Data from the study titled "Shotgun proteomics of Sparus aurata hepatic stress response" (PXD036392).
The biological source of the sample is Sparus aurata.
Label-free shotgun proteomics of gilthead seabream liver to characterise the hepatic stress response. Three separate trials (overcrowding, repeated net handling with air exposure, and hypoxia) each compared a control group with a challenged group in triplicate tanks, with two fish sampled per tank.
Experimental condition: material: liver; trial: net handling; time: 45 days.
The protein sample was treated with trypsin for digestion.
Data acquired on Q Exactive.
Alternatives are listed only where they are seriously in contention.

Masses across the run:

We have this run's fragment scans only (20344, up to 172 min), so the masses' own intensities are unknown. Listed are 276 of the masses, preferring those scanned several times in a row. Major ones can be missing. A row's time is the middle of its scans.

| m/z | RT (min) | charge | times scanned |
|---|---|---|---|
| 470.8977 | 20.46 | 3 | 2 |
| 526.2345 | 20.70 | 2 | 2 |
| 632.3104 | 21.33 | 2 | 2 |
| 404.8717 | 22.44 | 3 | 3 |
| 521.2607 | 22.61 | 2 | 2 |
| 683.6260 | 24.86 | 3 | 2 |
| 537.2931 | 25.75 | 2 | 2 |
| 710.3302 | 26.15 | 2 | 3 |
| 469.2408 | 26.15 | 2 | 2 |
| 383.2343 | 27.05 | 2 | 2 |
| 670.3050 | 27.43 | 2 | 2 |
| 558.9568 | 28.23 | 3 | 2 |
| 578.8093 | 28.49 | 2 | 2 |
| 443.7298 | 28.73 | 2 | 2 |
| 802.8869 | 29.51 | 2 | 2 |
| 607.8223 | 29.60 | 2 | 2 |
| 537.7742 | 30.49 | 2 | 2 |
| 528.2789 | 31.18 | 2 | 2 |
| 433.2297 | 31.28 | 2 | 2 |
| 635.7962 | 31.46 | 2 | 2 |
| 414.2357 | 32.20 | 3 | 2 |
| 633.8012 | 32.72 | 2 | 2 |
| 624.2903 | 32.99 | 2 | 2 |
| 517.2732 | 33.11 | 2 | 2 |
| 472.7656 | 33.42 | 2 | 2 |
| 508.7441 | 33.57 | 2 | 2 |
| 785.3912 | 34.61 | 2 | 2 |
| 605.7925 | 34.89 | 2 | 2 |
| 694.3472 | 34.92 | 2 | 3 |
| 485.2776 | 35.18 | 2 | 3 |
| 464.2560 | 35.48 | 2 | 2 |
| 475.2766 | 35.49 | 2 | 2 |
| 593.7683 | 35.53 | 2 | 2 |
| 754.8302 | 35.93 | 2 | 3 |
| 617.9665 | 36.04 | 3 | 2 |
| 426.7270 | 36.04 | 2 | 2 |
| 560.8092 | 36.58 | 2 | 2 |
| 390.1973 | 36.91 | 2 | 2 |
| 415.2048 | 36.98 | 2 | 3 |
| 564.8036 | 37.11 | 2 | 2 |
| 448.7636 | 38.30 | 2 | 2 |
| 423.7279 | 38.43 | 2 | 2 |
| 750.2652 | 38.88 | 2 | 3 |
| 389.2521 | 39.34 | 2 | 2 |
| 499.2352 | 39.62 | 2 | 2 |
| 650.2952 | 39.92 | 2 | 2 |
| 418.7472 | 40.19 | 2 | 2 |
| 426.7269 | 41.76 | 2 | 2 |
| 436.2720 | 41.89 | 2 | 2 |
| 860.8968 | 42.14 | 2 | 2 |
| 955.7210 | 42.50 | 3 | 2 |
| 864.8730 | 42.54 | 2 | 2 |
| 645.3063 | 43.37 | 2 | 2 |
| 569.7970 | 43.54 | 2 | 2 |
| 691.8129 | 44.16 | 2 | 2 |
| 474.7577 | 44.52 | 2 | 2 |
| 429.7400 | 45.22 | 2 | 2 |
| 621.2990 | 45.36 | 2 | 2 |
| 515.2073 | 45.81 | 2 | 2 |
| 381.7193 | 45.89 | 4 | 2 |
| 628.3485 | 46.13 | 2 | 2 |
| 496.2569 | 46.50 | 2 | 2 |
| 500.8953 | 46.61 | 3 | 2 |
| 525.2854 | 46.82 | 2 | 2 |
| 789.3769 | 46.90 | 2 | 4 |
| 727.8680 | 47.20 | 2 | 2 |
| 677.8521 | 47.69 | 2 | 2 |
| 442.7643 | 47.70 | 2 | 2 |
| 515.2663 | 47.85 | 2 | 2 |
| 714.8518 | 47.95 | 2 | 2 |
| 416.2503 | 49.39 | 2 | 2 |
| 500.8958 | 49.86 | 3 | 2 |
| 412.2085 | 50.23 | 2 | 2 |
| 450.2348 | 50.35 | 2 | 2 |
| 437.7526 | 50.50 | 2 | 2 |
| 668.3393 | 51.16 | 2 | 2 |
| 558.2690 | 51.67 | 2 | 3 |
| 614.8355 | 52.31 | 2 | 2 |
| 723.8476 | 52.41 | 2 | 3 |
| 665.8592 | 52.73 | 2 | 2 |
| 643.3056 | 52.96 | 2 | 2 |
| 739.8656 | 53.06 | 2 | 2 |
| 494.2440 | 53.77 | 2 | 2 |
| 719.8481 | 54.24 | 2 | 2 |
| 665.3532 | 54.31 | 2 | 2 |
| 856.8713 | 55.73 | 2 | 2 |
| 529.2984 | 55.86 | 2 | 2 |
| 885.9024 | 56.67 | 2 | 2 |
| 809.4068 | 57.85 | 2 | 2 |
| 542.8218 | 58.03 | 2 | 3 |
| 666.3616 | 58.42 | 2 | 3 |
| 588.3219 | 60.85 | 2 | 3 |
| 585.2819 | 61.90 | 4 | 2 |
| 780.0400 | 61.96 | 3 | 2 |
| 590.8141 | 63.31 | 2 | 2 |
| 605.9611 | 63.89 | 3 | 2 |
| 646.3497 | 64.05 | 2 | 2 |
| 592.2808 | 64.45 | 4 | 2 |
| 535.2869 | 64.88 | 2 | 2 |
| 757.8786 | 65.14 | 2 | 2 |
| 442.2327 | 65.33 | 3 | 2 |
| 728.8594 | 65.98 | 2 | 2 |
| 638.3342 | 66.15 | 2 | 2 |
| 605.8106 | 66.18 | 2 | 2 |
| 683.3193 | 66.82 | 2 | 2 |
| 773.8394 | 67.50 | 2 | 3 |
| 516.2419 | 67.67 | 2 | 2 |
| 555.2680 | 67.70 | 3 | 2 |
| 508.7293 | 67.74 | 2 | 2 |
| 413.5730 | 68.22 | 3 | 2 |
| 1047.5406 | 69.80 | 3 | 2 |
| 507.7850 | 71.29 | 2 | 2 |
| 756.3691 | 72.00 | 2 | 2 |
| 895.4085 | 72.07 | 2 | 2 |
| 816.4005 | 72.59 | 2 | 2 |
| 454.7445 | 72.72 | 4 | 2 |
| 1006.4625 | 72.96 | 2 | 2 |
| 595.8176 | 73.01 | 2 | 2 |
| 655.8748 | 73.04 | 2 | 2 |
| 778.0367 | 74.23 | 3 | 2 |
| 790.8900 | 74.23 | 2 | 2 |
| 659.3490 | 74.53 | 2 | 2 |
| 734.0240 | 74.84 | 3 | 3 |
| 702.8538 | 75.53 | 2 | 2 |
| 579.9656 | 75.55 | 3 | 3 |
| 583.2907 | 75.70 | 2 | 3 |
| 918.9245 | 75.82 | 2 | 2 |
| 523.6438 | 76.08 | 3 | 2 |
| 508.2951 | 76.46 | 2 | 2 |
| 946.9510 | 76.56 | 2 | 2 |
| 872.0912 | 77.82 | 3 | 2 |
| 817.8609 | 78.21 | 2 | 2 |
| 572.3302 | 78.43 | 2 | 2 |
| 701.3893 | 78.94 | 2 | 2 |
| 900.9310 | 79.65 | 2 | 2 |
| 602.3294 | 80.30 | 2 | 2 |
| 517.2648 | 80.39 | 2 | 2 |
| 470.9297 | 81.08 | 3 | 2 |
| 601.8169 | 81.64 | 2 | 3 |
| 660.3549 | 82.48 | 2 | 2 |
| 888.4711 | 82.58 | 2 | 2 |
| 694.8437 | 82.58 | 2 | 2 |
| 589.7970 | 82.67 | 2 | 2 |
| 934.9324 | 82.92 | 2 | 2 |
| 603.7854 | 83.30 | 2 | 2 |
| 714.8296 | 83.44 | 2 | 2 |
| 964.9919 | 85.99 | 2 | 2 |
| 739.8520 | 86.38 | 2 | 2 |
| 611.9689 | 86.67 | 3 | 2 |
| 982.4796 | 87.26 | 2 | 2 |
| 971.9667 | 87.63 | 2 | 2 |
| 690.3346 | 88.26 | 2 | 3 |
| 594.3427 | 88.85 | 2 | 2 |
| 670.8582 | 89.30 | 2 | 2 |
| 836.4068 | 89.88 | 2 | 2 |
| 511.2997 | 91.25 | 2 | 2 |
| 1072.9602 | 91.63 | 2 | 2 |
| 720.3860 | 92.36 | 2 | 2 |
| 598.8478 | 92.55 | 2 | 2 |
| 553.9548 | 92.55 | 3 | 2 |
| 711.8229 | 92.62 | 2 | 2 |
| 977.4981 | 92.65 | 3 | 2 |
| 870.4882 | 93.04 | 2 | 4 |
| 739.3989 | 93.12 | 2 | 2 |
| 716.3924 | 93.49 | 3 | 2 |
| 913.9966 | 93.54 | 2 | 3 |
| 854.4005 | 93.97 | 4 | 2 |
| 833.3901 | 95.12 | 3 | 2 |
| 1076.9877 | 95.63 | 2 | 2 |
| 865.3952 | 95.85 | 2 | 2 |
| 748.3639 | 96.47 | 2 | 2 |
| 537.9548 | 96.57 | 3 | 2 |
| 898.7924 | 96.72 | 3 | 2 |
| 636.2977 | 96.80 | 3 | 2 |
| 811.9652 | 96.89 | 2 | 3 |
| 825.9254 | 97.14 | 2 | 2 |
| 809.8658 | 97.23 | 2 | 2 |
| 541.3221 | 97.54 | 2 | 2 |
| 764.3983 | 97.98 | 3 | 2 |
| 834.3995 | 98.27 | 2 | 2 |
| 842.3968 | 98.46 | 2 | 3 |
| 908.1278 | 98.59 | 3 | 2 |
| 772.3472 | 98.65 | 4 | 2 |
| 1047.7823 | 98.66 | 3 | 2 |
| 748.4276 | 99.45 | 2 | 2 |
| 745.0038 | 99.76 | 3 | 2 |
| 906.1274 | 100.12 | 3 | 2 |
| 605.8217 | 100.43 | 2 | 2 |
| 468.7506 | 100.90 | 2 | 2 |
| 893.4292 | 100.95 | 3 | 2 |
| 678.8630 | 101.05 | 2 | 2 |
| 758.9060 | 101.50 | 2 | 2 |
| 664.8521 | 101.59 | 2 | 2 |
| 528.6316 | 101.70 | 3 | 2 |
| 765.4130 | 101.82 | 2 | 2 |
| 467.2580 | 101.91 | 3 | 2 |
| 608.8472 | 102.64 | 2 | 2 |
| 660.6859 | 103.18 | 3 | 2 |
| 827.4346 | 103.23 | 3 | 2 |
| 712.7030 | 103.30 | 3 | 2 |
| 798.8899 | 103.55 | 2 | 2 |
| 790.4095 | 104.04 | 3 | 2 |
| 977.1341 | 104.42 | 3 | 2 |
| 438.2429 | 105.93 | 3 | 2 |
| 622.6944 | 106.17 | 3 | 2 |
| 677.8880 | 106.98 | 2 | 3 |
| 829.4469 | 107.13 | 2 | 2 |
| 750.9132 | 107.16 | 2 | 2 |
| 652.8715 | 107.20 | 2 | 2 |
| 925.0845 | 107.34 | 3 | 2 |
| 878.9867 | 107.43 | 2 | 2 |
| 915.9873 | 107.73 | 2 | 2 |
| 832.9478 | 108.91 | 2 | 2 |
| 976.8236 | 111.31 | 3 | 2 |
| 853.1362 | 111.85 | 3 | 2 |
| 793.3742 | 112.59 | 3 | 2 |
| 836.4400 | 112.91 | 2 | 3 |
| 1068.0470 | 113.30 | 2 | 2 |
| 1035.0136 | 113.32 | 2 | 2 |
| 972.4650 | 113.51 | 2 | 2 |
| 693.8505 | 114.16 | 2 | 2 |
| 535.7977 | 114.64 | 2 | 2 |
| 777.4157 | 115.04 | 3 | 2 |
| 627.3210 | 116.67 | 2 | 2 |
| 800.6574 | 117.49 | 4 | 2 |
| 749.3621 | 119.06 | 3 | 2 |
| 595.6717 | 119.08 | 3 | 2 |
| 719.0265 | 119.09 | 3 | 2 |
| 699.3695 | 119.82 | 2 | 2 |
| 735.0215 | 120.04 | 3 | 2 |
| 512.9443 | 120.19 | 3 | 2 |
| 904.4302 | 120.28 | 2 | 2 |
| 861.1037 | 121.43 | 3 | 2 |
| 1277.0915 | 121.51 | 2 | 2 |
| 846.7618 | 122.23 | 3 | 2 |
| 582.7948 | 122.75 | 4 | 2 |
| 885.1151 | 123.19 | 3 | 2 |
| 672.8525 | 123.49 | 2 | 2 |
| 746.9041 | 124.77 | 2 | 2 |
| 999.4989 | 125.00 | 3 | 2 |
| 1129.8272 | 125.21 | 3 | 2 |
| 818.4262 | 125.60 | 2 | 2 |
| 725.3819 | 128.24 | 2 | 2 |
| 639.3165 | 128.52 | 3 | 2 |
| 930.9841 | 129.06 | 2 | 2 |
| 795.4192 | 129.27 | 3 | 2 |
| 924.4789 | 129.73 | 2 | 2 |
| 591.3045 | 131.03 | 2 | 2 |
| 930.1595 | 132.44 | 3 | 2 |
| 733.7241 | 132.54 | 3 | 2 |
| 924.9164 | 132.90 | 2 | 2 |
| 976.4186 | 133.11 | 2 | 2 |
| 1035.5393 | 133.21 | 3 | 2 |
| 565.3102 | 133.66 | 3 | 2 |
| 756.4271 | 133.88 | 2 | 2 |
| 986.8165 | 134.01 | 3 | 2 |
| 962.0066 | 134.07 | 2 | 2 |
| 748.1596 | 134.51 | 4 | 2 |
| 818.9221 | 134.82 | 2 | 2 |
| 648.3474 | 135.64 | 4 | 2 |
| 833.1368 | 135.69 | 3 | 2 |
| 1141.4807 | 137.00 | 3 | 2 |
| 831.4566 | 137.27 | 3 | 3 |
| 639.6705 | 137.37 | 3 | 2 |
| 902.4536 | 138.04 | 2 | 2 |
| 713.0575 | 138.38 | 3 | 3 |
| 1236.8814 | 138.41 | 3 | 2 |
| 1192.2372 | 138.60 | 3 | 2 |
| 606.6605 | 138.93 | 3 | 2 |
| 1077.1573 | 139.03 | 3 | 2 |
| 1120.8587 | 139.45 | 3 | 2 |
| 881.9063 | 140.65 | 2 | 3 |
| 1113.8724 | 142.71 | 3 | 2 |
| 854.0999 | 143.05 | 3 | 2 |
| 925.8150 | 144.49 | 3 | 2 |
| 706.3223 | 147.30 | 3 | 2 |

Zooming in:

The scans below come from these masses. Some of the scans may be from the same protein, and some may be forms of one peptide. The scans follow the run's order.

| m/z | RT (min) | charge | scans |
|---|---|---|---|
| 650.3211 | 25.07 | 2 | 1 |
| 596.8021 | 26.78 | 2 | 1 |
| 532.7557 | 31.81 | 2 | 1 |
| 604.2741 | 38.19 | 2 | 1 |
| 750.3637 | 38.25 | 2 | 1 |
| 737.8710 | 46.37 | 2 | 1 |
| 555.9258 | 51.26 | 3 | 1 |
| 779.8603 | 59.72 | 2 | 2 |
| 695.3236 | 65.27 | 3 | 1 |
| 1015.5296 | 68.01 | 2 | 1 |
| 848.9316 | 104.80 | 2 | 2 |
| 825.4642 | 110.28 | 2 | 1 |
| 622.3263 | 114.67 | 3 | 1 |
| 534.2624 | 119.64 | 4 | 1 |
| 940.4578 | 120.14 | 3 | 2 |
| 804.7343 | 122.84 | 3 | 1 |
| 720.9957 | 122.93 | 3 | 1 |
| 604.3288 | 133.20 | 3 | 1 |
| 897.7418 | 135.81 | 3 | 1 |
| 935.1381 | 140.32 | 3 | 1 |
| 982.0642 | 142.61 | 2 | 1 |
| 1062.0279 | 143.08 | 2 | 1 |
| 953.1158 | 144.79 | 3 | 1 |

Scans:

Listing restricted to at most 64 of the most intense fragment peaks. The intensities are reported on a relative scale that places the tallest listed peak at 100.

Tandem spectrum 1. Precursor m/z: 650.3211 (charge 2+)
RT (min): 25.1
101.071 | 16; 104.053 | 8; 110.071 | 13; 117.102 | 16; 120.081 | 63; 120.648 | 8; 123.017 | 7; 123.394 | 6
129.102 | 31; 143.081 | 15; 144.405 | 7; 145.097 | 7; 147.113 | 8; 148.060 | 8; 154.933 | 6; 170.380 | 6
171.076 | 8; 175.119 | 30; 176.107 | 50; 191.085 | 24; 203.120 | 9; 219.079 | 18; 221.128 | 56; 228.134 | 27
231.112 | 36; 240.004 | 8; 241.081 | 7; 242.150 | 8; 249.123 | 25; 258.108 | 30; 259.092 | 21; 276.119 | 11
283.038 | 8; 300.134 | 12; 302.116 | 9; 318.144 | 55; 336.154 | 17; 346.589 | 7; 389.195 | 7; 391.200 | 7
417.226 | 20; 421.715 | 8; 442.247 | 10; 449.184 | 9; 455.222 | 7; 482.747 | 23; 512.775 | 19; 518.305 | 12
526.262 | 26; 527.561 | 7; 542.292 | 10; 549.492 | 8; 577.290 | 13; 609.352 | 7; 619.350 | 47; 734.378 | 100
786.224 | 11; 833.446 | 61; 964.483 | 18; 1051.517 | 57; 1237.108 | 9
Interpretation: FTSMVDTTNKR
Assignment confidence: near certain
Peak assignments:
175.119,y1
518.305,y4
619.350,y5
734.378,y6
833.446,y7
417.226,y7++
964.483,y8
482.747,y8++
1051.517,y9
526.262,y9++
249.123,b2
336.154,b3
231.112,b2-H2O
318.144,b3-H2O
449.184,b4-H2O
221.128,a2
191.085,SM-CO internal
219.079,SM internal
104.053,imm(M)
120.081,imm(F)

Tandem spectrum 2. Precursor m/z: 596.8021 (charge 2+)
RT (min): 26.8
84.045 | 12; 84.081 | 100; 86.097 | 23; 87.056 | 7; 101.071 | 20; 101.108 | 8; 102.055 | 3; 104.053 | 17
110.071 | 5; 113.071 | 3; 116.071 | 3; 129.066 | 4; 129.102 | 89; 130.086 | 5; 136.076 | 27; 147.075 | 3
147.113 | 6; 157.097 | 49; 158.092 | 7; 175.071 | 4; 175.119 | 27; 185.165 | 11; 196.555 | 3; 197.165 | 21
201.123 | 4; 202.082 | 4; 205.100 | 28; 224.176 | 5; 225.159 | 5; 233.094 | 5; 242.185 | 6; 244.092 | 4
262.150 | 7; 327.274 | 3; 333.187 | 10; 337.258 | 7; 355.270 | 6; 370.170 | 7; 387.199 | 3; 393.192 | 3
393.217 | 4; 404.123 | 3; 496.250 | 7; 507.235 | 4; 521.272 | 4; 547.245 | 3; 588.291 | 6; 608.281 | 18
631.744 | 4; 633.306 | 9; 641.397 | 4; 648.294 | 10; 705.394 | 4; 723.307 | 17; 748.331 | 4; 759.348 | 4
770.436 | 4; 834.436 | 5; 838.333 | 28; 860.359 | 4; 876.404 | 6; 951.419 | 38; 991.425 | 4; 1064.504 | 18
Interpretation: KLIDDTNMSR
Assignment confidence: near certain
Peak assignments:
175.119,y1
262.150,y2
393.192,y3
507.235,y4
608.281,y5
723.307,y6
838.333,y7
951.419,y8
1064.504,y9
242.185,b2
355.270,b3
158.092,y1-NH3
224.176,b2-H2O
225.159,b2-NH3
337.258,b3-H2O
101.108,a1
327.274,a3
588.291,precursor-NH3++
84.081,imm(K-NH3)
86.097,imm(L/I)
87.056,imm(N)
104.053,imm(M)

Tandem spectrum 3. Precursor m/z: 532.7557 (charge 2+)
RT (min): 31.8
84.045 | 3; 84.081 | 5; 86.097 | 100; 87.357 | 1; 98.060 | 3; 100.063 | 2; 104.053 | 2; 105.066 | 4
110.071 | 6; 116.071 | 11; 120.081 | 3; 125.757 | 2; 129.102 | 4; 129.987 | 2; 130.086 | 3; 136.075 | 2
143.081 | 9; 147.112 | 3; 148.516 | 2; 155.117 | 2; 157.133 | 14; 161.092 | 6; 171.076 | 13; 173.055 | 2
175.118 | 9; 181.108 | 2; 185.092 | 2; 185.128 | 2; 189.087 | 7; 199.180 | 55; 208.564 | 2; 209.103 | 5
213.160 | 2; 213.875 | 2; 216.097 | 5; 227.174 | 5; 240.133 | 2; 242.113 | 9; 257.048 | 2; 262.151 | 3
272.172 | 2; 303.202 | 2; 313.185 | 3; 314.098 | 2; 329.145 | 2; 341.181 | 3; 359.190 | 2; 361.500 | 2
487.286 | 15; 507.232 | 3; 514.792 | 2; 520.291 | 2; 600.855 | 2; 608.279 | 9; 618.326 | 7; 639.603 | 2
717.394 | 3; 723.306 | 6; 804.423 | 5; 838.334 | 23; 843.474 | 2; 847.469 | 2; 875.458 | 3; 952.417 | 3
Relative to scan 2, the neutral mass is about 128.09 Da lighter. Recurring here: scan 2's y1, y2, y4, y5, y6 and y7. Shifted by that mass: that scan's b3 to 227.174 (b2 here).
Interpretation: LIDDTNMSR
Assignment confidence: near certain
Peak assignments:
175.118,y1
262.151,y2
507.232,y4
608.279,y5
723.306,y6
838.334,y7
227.174,b2
199.180,a2
216.097,TN internal
86.097,imm(L/I)
104.053,imm(M)

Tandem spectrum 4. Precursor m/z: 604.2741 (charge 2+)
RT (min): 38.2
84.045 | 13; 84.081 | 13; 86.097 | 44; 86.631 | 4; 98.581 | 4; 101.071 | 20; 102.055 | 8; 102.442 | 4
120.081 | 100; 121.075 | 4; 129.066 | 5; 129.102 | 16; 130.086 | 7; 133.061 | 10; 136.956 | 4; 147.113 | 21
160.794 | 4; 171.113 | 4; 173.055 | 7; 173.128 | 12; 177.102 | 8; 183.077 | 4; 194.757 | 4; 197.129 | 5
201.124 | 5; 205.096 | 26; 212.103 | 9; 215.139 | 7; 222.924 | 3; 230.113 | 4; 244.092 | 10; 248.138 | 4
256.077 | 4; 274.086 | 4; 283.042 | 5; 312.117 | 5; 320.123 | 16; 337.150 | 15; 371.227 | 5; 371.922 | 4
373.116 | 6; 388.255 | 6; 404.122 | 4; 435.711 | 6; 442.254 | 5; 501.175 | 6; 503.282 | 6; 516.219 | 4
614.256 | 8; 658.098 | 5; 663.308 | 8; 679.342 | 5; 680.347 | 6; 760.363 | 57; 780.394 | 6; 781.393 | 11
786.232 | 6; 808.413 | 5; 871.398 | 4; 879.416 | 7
Interpretation: FGDQPC(cam)DQLK
Assignment confidence: near certain
Peak assignments:
147.113,y1
388.255,y3
503.282,y4
663.308,y5
760.363,y6
205.096,b2
320.123,b3
129.102,y1-H2O
130.086,y1-NH3
371.227,y3-NH3
871.398,y7-NH3
435.711,y7-H2O++
177.102,a2
173.055,GD internal
244.092,DQ internal
373.116,PC(cam)D internal
404.122,C(cam)DQ internal
501.175,DQPC(cam) internal
614.256,PC(cam)DQL internal
84.045,imm(Q-NH3)
84.081,imm(K-NH3)
86.097,imm(L/I)
101.071,imm(Q)
120.081,imm(F)

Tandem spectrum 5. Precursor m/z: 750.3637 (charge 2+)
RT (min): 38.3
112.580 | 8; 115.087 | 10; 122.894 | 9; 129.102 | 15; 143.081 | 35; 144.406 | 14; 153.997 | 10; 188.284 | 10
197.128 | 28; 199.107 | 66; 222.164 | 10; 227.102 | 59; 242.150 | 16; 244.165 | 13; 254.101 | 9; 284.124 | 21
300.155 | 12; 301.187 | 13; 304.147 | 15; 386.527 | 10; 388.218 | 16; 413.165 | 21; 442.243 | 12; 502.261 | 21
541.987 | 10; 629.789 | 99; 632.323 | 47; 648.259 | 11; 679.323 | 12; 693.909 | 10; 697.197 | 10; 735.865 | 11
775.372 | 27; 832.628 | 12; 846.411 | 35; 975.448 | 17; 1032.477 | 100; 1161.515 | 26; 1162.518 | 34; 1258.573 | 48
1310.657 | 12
Interpretation: AAVPEGEAC(cam)LNSGPK
Assignment confidence: near certain
Peak assignments:
244.165,y2
301.187,y3
388.218,y4
502.261,y5
775.372,y7
846.411,y8
975.448,y9
1032.477,y10
1161.515,y11
1258.573,y12
629.789,y12++
679.323,y13++
143.081,b2
242.150,b3
129.102,y1-H2O
115.087,a2
197.128,VP internal
199.107,PE-CO internal
227.102,PE internal
284.124,PEG internal
413.165,PEGE internal
1162.518,y11 isotope

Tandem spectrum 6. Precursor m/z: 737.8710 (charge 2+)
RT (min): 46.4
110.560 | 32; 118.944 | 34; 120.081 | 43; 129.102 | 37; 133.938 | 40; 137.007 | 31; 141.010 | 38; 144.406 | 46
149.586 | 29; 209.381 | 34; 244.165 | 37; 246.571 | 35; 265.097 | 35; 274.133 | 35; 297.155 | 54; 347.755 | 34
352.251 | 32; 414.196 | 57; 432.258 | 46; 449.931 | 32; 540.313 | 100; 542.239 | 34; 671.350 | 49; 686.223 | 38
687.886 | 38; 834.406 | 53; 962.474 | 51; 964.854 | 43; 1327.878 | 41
Interpretation: SPTQVQYMPAQPK
Assignment confidence: near certain
Peak assignments:
244.165,y2
540.313,y5
671.350,y6
834.406,y7
962.474,y8
414.196,b4
129.102,y1-H2O
297.155,PAQ internal

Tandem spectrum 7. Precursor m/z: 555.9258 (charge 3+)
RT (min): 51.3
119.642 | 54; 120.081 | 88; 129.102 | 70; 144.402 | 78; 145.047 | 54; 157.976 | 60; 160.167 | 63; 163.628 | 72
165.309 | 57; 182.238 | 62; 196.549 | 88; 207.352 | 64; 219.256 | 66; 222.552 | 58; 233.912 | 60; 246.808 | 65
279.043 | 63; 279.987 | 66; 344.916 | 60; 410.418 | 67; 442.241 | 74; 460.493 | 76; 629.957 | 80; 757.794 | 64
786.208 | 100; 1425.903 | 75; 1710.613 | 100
Interpretation: KGNYNC(cam)AC(cam)KAGHTGK
Assignment confidence: toss-up
Peak assignments:
442.241,y4
129.102,y1-H2O

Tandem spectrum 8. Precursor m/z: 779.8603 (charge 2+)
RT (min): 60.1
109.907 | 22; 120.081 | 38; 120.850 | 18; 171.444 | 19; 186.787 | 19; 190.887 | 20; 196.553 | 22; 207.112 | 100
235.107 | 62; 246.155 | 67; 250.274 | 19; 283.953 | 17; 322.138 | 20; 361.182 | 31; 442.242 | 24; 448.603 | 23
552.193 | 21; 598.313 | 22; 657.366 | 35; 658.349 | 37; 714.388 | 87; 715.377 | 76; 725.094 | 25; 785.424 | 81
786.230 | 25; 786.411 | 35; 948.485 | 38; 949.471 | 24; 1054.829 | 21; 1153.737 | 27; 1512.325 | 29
Interpretation: SFSSNSYAGPSIN(deam)AR
Assignment confidence: very likely
Peak assignments:
246.155,y2
361.182,y3
658.349,y6
715.377,y7
786.411,y8
949.471,y9
235.107,b2
322.138,b3
207.112,a2
120.081,imm(F)

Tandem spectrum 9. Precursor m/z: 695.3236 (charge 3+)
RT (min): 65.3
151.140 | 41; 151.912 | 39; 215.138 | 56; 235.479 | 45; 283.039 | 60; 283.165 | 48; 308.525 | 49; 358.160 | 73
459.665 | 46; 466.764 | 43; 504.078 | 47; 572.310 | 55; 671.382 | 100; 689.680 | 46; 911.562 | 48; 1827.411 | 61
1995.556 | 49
Interpretation: LEDIC(cam)PSTHNMDVPNVSR
Assignment confidence: toss-up
Peak assignments:
572.310,y5
671.382,y6
358.160,b3
215.138,a2

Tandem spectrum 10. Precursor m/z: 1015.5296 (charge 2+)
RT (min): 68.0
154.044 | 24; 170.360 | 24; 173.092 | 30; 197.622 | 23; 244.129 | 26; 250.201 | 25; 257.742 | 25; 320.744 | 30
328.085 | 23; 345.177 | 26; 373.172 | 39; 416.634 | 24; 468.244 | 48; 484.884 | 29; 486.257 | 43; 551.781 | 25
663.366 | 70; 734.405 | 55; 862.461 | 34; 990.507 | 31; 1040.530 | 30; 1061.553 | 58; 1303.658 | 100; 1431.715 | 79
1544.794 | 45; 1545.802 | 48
Interpretation: TAAELLQNQAQQAGGSTTLK
Assignment confidence: near certain
Peak assignments:
663.366,y7
734.405,y8
862.461,y9
1061.553,y11
1303.658,y13
1431.715,y14
1544.794,y15
173.092,b2
244.129,b3
373.172,b4
486.257,b5
1040.530,b10
468.244,b5-H2O
345.177,a4
1545.802,y15 isotope

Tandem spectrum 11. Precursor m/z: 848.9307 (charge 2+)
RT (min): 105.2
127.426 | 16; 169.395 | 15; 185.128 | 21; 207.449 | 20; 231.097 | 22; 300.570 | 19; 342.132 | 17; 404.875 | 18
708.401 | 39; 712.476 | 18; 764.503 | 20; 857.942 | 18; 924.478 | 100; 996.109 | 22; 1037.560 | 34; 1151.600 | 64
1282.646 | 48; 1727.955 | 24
Interpretation: IATEMNLSETAFITR
Assignment confidence: very likely
Peak assignments:
708.401,y6
924.478,y8
1037.560,y9
1151.600,y10
1282.646,y11
185.128,b2
231.097,TE internal

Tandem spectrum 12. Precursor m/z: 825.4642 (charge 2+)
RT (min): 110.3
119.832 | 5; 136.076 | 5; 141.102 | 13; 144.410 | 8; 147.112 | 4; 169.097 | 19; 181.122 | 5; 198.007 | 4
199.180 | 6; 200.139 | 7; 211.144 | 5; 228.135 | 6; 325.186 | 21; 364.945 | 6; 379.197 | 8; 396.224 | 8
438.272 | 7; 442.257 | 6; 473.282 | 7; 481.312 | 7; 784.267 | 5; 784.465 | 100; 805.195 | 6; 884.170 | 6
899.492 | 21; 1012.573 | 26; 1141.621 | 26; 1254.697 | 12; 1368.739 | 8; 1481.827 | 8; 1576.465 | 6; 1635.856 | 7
Interpretation: APLNLEIDPTIQAVR
Assignment confidence: near certain
Peak assignments:
473.282,y4
784.465,y7
899.492,y8
1012.573,y9
1141.621,y10
1254.697,y11
1368.739,y12
1481.827,y13
169.097,b2
396.224,b4
379.197,b4-NH3
141.102,a2
200.139,LN-CO internal
211.144,PL internal
228.135,LN internal
325.186,PLN internal
438.272,PLNL internal

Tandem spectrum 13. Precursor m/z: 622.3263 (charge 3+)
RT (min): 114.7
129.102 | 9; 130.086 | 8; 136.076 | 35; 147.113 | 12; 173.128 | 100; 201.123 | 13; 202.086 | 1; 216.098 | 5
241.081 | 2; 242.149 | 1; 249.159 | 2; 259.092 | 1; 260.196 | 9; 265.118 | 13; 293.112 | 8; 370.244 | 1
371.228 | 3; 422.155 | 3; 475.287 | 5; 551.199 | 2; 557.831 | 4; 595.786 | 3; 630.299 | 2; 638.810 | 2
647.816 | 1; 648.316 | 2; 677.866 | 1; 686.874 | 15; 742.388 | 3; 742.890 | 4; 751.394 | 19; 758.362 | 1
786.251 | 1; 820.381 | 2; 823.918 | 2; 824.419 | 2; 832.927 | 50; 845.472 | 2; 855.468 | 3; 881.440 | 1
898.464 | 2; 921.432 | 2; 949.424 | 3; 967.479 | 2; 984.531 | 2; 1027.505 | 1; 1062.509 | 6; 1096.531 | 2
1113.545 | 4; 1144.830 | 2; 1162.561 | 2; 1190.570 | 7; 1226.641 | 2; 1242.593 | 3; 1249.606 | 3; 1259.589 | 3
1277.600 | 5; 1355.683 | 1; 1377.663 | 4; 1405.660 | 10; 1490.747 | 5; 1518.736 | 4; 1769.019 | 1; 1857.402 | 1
Interpretation: SIYEEELRELQSQIK
Assignment confidence: near certain
Peak assignments:
147.113,y1
260.196,y2
475.287,y4
845.472,y7
557.831,y9++
686.874,y11++
751.394,y12++
832.927,y13++
201.123,b2
129.102,y1-H2O
130.086,y1-NH3
370.244,y3-H2O
371.228,y3-NH3
677.866,y11-H2O++
742.388,y12-H2O++
823.918,y13-H2O++
824.419,y13-NH3++
173.128,a2
216.098,QS internal
241.081,EE-H2O internal
242.149,LQ internal
259.092,EE internal
265.118,YE-CO internal
293.112,YE internal
422.155,YEE internal
551.199,YEEE internal
136.076,imm(Y)
742.890,y12-H2O++ isotope

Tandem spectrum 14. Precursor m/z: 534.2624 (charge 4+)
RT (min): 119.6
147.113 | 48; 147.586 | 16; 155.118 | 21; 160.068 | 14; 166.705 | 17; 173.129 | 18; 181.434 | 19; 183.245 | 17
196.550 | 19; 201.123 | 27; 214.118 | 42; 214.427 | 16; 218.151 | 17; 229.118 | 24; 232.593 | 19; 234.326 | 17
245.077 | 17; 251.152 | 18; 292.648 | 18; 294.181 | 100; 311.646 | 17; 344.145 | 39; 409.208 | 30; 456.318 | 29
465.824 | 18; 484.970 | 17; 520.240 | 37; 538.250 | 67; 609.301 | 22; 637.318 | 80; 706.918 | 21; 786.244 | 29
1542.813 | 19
Interpretation: MKLEADLHNM(ox)QGLVEDFK
Assignment confidence: toss-up
Lower-ranked matches: M(ox)KLEADLHNMQGLVEDFK (toss-up)
Peak assignments under the best match:
147.113,y1
294.181,y2
409.208,y3
538.250,y4
637.318,y5
520.240,y4-H2O
344.145,VED internal

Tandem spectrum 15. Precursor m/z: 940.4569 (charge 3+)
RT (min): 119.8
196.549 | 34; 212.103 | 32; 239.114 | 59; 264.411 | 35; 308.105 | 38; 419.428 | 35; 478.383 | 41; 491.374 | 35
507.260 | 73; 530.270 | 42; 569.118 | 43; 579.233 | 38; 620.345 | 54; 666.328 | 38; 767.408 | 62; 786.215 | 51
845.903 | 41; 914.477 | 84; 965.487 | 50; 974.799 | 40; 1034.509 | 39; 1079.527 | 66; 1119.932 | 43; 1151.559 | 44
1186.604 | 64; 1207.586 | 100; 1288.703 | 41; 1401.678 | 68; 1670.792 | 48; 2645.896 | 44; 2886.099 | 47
Interpretation: HTGPGILSMANAGPNTNGSQFFLC(cam)TVK
Assignment confidence: very likely
Peak assignments:
507.260,y4
620.345,y5
767.408,y6
914.477,y7
1186.604,y10
1401.678,y12
239.114,b2
965.487,b10
1079.527,b11
1207.586,b13
845.903,b18++
212.103,PN internal

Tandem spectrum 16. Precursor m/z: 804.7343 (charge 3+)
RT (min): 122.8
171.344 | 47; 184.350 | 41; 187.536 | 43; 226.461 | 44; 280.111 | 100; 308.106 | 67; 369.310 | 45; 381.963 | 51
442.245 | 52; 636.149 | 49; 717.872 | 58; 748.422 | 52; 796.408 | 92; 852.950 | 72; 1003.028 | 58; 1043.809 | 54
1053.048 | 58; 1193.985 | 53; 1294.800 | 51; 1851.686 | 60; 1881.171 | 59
Interpretation: C(cam)FTDALLSAPLTDSSPYELRR
Assignment confidence: toss-up
Peak assignments:
796.408,y14++
852.950,y15++
1053.048,y19++
308.106,b2
280.111,a2

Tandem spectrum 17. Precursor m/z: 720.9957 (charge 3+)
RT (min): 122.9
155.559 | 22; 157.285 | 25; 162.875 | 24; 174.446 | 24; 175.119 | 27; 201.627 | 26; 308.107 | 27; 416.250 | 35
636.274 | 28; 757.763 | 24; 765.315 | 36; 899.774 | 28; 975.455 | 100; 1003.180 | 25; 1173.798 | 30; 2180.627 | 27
Interpretation: FC(cam)PAGVYEYVPLETGDGMR
Assignment confidence: very likely
Peak assignments:
175.119,y1
636.274,y6
765.315,y7
975.455,y9
308.107,b2

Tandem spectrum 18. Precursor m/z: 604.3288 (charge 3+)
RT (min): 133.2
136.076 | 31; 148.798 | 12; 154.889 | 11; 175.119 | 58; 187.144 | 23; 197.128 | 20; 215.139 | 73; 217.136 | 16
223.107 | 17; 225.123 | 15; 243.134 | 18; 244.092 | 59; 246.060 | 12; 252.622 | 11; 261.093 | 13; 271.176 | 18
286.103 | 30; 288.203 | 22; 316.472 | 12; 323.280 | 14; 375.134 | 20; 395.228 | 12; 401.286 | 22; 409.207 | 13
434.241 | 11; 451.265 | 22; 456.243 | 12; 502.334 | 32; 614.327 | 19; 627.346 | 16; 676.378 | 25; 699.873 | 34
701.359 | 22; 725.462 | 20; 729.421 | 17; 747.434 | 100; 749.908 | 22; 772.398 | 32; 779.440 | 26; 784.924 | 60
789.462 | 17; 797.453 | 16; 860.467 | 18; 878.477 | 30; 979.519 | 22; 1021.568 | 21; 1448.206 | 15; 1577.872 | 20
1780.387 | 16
Interpretation: ELAVIRDLEASYYLR
Assignment confidence: near certain
Peak assignments:
175.119,y1
288.203,y2
451.265,y3
614.327,y4
701.359,y5
772.398,y6
699.873,y11++
784.924,y13++
243.134,b2
797.453,b7
271.176,y2-NH3
434.241,y3-NH3
225.123,b2-H2O
395.228,b4-H2O
779.440,b7-H2O
1021.568,b9-H2O
215.139,a2
136.076,imm(Y)
Likely also present: GGEMIETLTMGSTTLIR [z=3] - b3 244.092, b4 375.134, y3 401.286, y4 502.334, y7 747.434, y8 878.477, y9 979.519

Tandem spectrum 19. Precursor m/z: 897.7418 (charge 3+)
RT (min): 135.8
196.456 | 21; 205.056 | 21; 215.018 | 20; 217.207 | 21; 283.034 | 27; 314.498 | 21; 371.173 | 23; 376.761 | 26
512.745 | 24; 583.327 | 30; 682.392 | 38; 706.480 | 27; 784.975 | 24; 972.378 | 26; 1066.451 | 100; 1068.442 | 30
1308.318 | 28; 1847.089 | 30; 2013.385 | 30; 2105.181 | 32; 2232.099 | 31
Interpretation: C(cam)PLLVVVGEDDQNWPASESAMDMK
Assignment confidence: toss-up
Peak assignments:
1066.451,y10
371.173,b3
583.327,b5
682.392,b6

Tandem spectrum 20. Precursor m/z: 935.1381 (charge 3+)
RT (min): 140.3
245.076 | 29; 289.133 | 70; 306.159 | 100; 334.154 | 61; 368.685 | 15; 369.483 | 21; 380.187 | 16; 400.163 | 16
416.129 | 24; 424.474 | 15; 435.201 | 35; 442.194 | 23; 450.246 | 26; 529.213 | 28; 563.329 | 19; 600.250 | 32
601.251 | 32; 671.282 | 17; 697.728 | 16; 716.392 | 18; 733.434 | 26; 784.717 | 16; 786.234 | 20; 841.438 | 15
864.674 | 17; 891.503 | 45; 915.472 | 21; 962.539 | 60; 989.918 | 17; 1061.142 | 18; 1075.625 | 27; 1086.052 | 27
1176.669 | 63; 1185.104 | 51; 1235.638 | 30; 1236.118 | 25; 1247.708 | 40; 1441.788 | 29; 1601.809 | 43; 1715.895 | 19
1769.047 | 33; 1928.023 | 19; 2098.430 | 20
Interpretation: WFTPTNEVNLC(cam)GHATLASAAVLFQR
Assignment confidence: near certain
Peak assignments:
450.246,y3
563.329,y4
733.434,y6
891.503,y8
962.539,y9
1075.625,y10
1176.669,y11
1247.708,y12
1441.788,y14
1601.809,y15
1928.023,y18
1086.052,y20++
1185.104,y22++
1235.638,y23++
334.154,b2
435.201,b3
306.159,a2
442.194,PTNE internal

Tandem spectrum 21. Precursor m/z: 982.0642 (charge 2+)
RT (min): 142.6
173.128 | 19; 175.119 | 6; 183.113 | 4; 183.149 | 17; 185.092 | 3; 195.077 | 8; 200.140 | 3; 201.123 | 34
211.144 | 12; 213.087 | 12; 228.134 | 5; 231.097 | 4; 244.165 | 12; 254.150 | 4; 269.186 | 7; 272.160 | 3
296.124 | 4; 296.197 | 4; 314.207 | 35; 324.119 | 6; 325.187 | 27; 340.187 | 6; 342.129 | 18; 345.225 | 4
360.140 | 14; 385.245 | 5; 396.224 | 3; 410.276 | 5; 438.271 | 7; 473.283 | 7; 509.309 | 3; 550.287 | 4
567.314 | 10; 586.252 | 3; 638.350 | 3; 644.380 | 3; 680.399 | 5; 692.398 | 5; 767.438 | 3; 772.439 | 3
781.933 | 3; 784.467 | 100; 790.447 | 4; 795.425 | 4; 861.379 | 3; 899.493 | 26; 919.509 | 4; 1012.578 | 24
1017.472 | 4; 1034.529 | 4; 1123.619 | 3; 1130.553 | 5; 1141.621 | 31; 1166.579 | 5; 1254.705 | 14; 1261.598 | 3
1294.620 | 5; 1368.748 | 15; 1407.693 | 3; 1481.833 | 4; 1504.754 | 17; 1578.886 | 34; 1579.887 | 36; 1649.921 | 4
Against scan 12, the neutral mass is about 313.20 Da heavier. Recurring here: scan 12's y4, y7, y8, y9, y10, y11, y12 and y13.
Interpretation: SLLAPLNLEIDPTIQAVR
Assignment confidence: near certain
Peak assignments:
175.119,y1
345.225,y3
473.283,y4
784.467,y7
899.493,y8
1012.578,y9
1141.621,y10
1254.705,y11
1368.748,y12
1481.833,y13
1578.886,y14
1649.921,y15
201.123,b2
314.207,b3
385.245,b4
767.438,y7-NH3
1123.619,y10-H2O
183.113,b2-H2O
296.197,b3-H2O
692.398,b7-NH3
173.128,a2
183.149,PL-CO internal
185.092,DP-CO internal
200.140,LN-CO internal
211.144,PL internal
213.087,DP internal
228.134,LN internal
325.187,PLN internal
396.224,APLN internal
438.271,PLNL internal
567.314,PLNLE internal
680.399,PLNLEI internal
1579.887,y14 isotope

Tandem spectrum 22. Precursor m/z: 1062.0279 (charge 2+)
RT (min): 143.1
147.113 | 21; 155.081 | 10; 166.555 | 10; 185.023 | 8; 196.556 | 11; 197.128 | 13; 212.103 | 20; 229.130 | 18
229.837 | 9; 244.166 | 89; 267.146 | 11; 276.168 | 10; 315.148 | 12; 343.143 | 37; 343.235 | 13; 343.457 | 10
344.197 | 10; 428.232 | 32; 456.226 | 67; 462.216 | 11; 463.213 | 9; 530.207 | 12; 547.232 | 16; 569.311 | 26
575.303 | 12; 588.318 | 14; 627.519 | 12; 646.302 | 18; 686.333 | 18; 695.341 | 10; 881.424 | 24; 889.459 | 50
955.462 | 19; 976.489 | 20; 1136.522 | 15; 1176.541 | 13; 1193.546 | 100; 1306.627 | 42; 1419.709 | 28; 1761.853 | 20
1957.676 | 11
Interpretation: LTFPGGMLIGC(cam)SPGFMNVPK
Assignment confidence: near certain
Peak assignments:
147.113,y1
244.166,y2
343.235,y3
588.318,y5
889.459,y8
976.489,y9
1136.522,y10
1193.546,y11
1306.627,y12
1419.709,y13
1761.853,y17
881.424,y17++
197.128,b2-H2O
344.197,b3-H2O
686.333,b7-H2O
155.081,PG internal
212.103,PGG internal
343.143,PGGM internal
456.226,PGGML internal
547.232,PGFMN internal
569.311,PGGMLI internal
646.302,PGFMNV internal

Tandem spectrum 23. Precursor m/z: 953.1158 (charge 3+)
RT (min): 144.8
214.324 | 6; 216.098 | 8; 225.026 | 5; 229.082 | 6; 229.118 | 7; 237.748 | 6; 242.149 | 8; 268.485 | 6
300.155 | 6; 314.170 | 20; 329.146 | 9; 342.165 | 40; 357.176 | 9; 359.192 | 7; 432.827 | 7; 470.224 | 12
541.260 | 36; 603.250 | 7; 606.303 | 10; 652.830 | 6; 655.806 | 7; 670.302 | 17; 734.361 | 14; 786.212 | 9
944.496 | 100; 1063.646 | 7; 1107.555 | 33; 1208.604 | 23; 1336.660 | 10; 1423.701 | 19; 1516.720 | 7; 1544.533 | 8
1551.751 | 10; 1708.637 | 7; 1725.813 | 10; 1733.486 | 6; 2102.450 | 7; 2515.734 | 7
Interpretation: (ac)-ADLQAEFESVSSGASQTYPIQC(cam)SALR
Assignment confidence: near certain
Peak assignments:
606.303,y5
734.361,y6
944.496,y8
1107.555,y9
1208.604,y10
1336.660,y11
1423.701,y12
1551.751,y14
1725.813,y16
229.082,b2
342.165,b3
470.224,b4
541.260,b5
670.302,b6
314.170,a3
216.098,SQ internal
229.118,DL internal
242.149,LQ internal
329.146,QAE internal
357.176,DLQ internal

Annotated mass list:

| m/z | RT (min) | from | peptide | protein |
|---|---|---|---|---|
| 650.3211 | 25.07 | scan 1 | FTSMVDTTNKR | Uncharacterized protein (A0A671X3S2) |
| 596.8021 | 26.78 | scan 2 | KLIDDTNMSR | Keratin 18a, tandem duplicate 1 (A0A671U6B7) (or a close relative) |
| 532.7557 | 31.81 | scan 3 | LIDDTNMSR | Keratin 18a, tandem duplicate 1 (A0A671U6B7) (or a close relative) |
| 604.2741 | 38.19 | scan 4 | FGDQPC(cam)DQLK | C-type lectin domain-containing protein (A0A671TQJ0) |
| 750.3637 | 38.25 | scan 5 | AAVPEGEAC(cam)LNSGPK | a variant or close relative of C-type lectin domain-containing protein (A0A671TQJ0) |
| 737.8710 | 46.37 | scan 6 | SPTQVQYMPAQPK | LPP |
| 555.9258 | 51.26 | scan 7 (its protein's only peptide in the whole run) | KGNYNC(cam)AC(cam)KAGHTGK (uncertain) | SNED1, if the peptide is right (rests on one peptide) |
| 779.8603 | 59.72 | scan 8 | SFSSNSYAGPSIN(deam)AR | Cytoskeletal type II keratin 8 (A0A1S6JYS2) |
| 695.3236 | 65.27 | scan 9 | LEDIC(cam)PSTHNMDVPNVSR (uncertain) | eif5a2, if the peptide is right |
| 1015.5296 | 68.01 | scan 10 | TAAELLQNQAQQAGGSTTLK | NKRF |
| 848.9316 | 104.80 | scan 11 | IATEMNLSETAFITR | PBLD |
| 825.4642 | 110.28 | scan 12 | APLNLEIDPTIQAVR | Cytoskeletal type II keratin 8 (A0A1S6JYS2) |
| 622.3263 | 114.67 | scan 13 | SIYEEELRELQSQIK | Cytoskeletal type II keratin 8 (A0A1S6JYS2) |
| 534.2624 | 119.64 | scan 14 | MKLEADLHNM(ox)QGLVEDFK (site uncertain) | Cytoskeletal type II keratin 8 (A0A1S6JYS2) |
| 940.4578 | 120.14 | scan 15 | HTGPGILSMANAGPNTNGSQFFLC(cam)TVK | Peptidyl-prolyl cis-trans isomerase (A0A671YKH6) |
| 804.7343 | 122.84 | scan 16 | C(cam)FTDALLSAPLTDSSPYELRR (uncertain) | N-acyl-aromatic-L-amino acid amidohydrolase (A0A671TVW0), if the peptide is right |
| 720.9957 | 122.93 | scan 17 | FC(cam)PAGVYEYVPLETGDGMR | ETFDH |
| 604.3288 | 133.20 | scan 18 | ELAVIRDLEASYYLR | DMGDH |
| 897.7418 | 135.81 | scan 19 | C(cam)PLLVVVGEDDQNWPASESAMDMK (uncertain) | Peroxisomal succinyl-coenzyme A thioesterase-like (A0A671YKR2), if the peptide is right |
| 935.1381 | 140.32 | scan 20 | WFTPTNEVNLC(cam)GHATLASAAVLFQR | PBLD |
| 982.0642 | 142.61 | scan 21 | SLLAPLNLEIDPTIQAVR | Cytoskeletal type II keratin 8 (A0A1S6JYS2) |
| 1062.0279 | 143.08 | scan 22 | LTFPGGMLIGC(cam)SPGFMNVPK | ETFDH |
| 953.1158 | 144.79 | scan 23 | (ac)-ADLQAEFESVSSGASQTYPIQC(cam)SALR | eif5a2 |

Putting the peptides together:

- Scans 2 and 3: 2 peptides of Keratin 18a, tandem duplicate 1 (LOC115585319, A0A671U6B7). These scans cover residues 188-197 of its 427 residues.
- Scans 4 and 5: 2 peptides of C-type lectin domain-containing protein (LOC115589121, A0A671TQJ0) or of its close relatives.
- Scans 8, 12, 13, 14 and 21: 5 peptides of Cytoskeletal type II keratin 8 (A0A1S6JYS2). These scans cover residues 19-33, 101-118, 189-206 and 256-270 of its 540 residues.
- Scans 11 and 20: 2 peptides of Phenazine biosynthesis like protein domain containing (PBLD, A0A671YQH4). These scans cover residues 76-90 and 107-131 of its 325 residues.
- Scans 17 and 22: 2 peptides of Electron transfer flavoprotein-ubiquinone oxidoreductase (ETFDH, A0A671VQ53). These scans cover residues 389-408 and 572-590 of its 629 residues.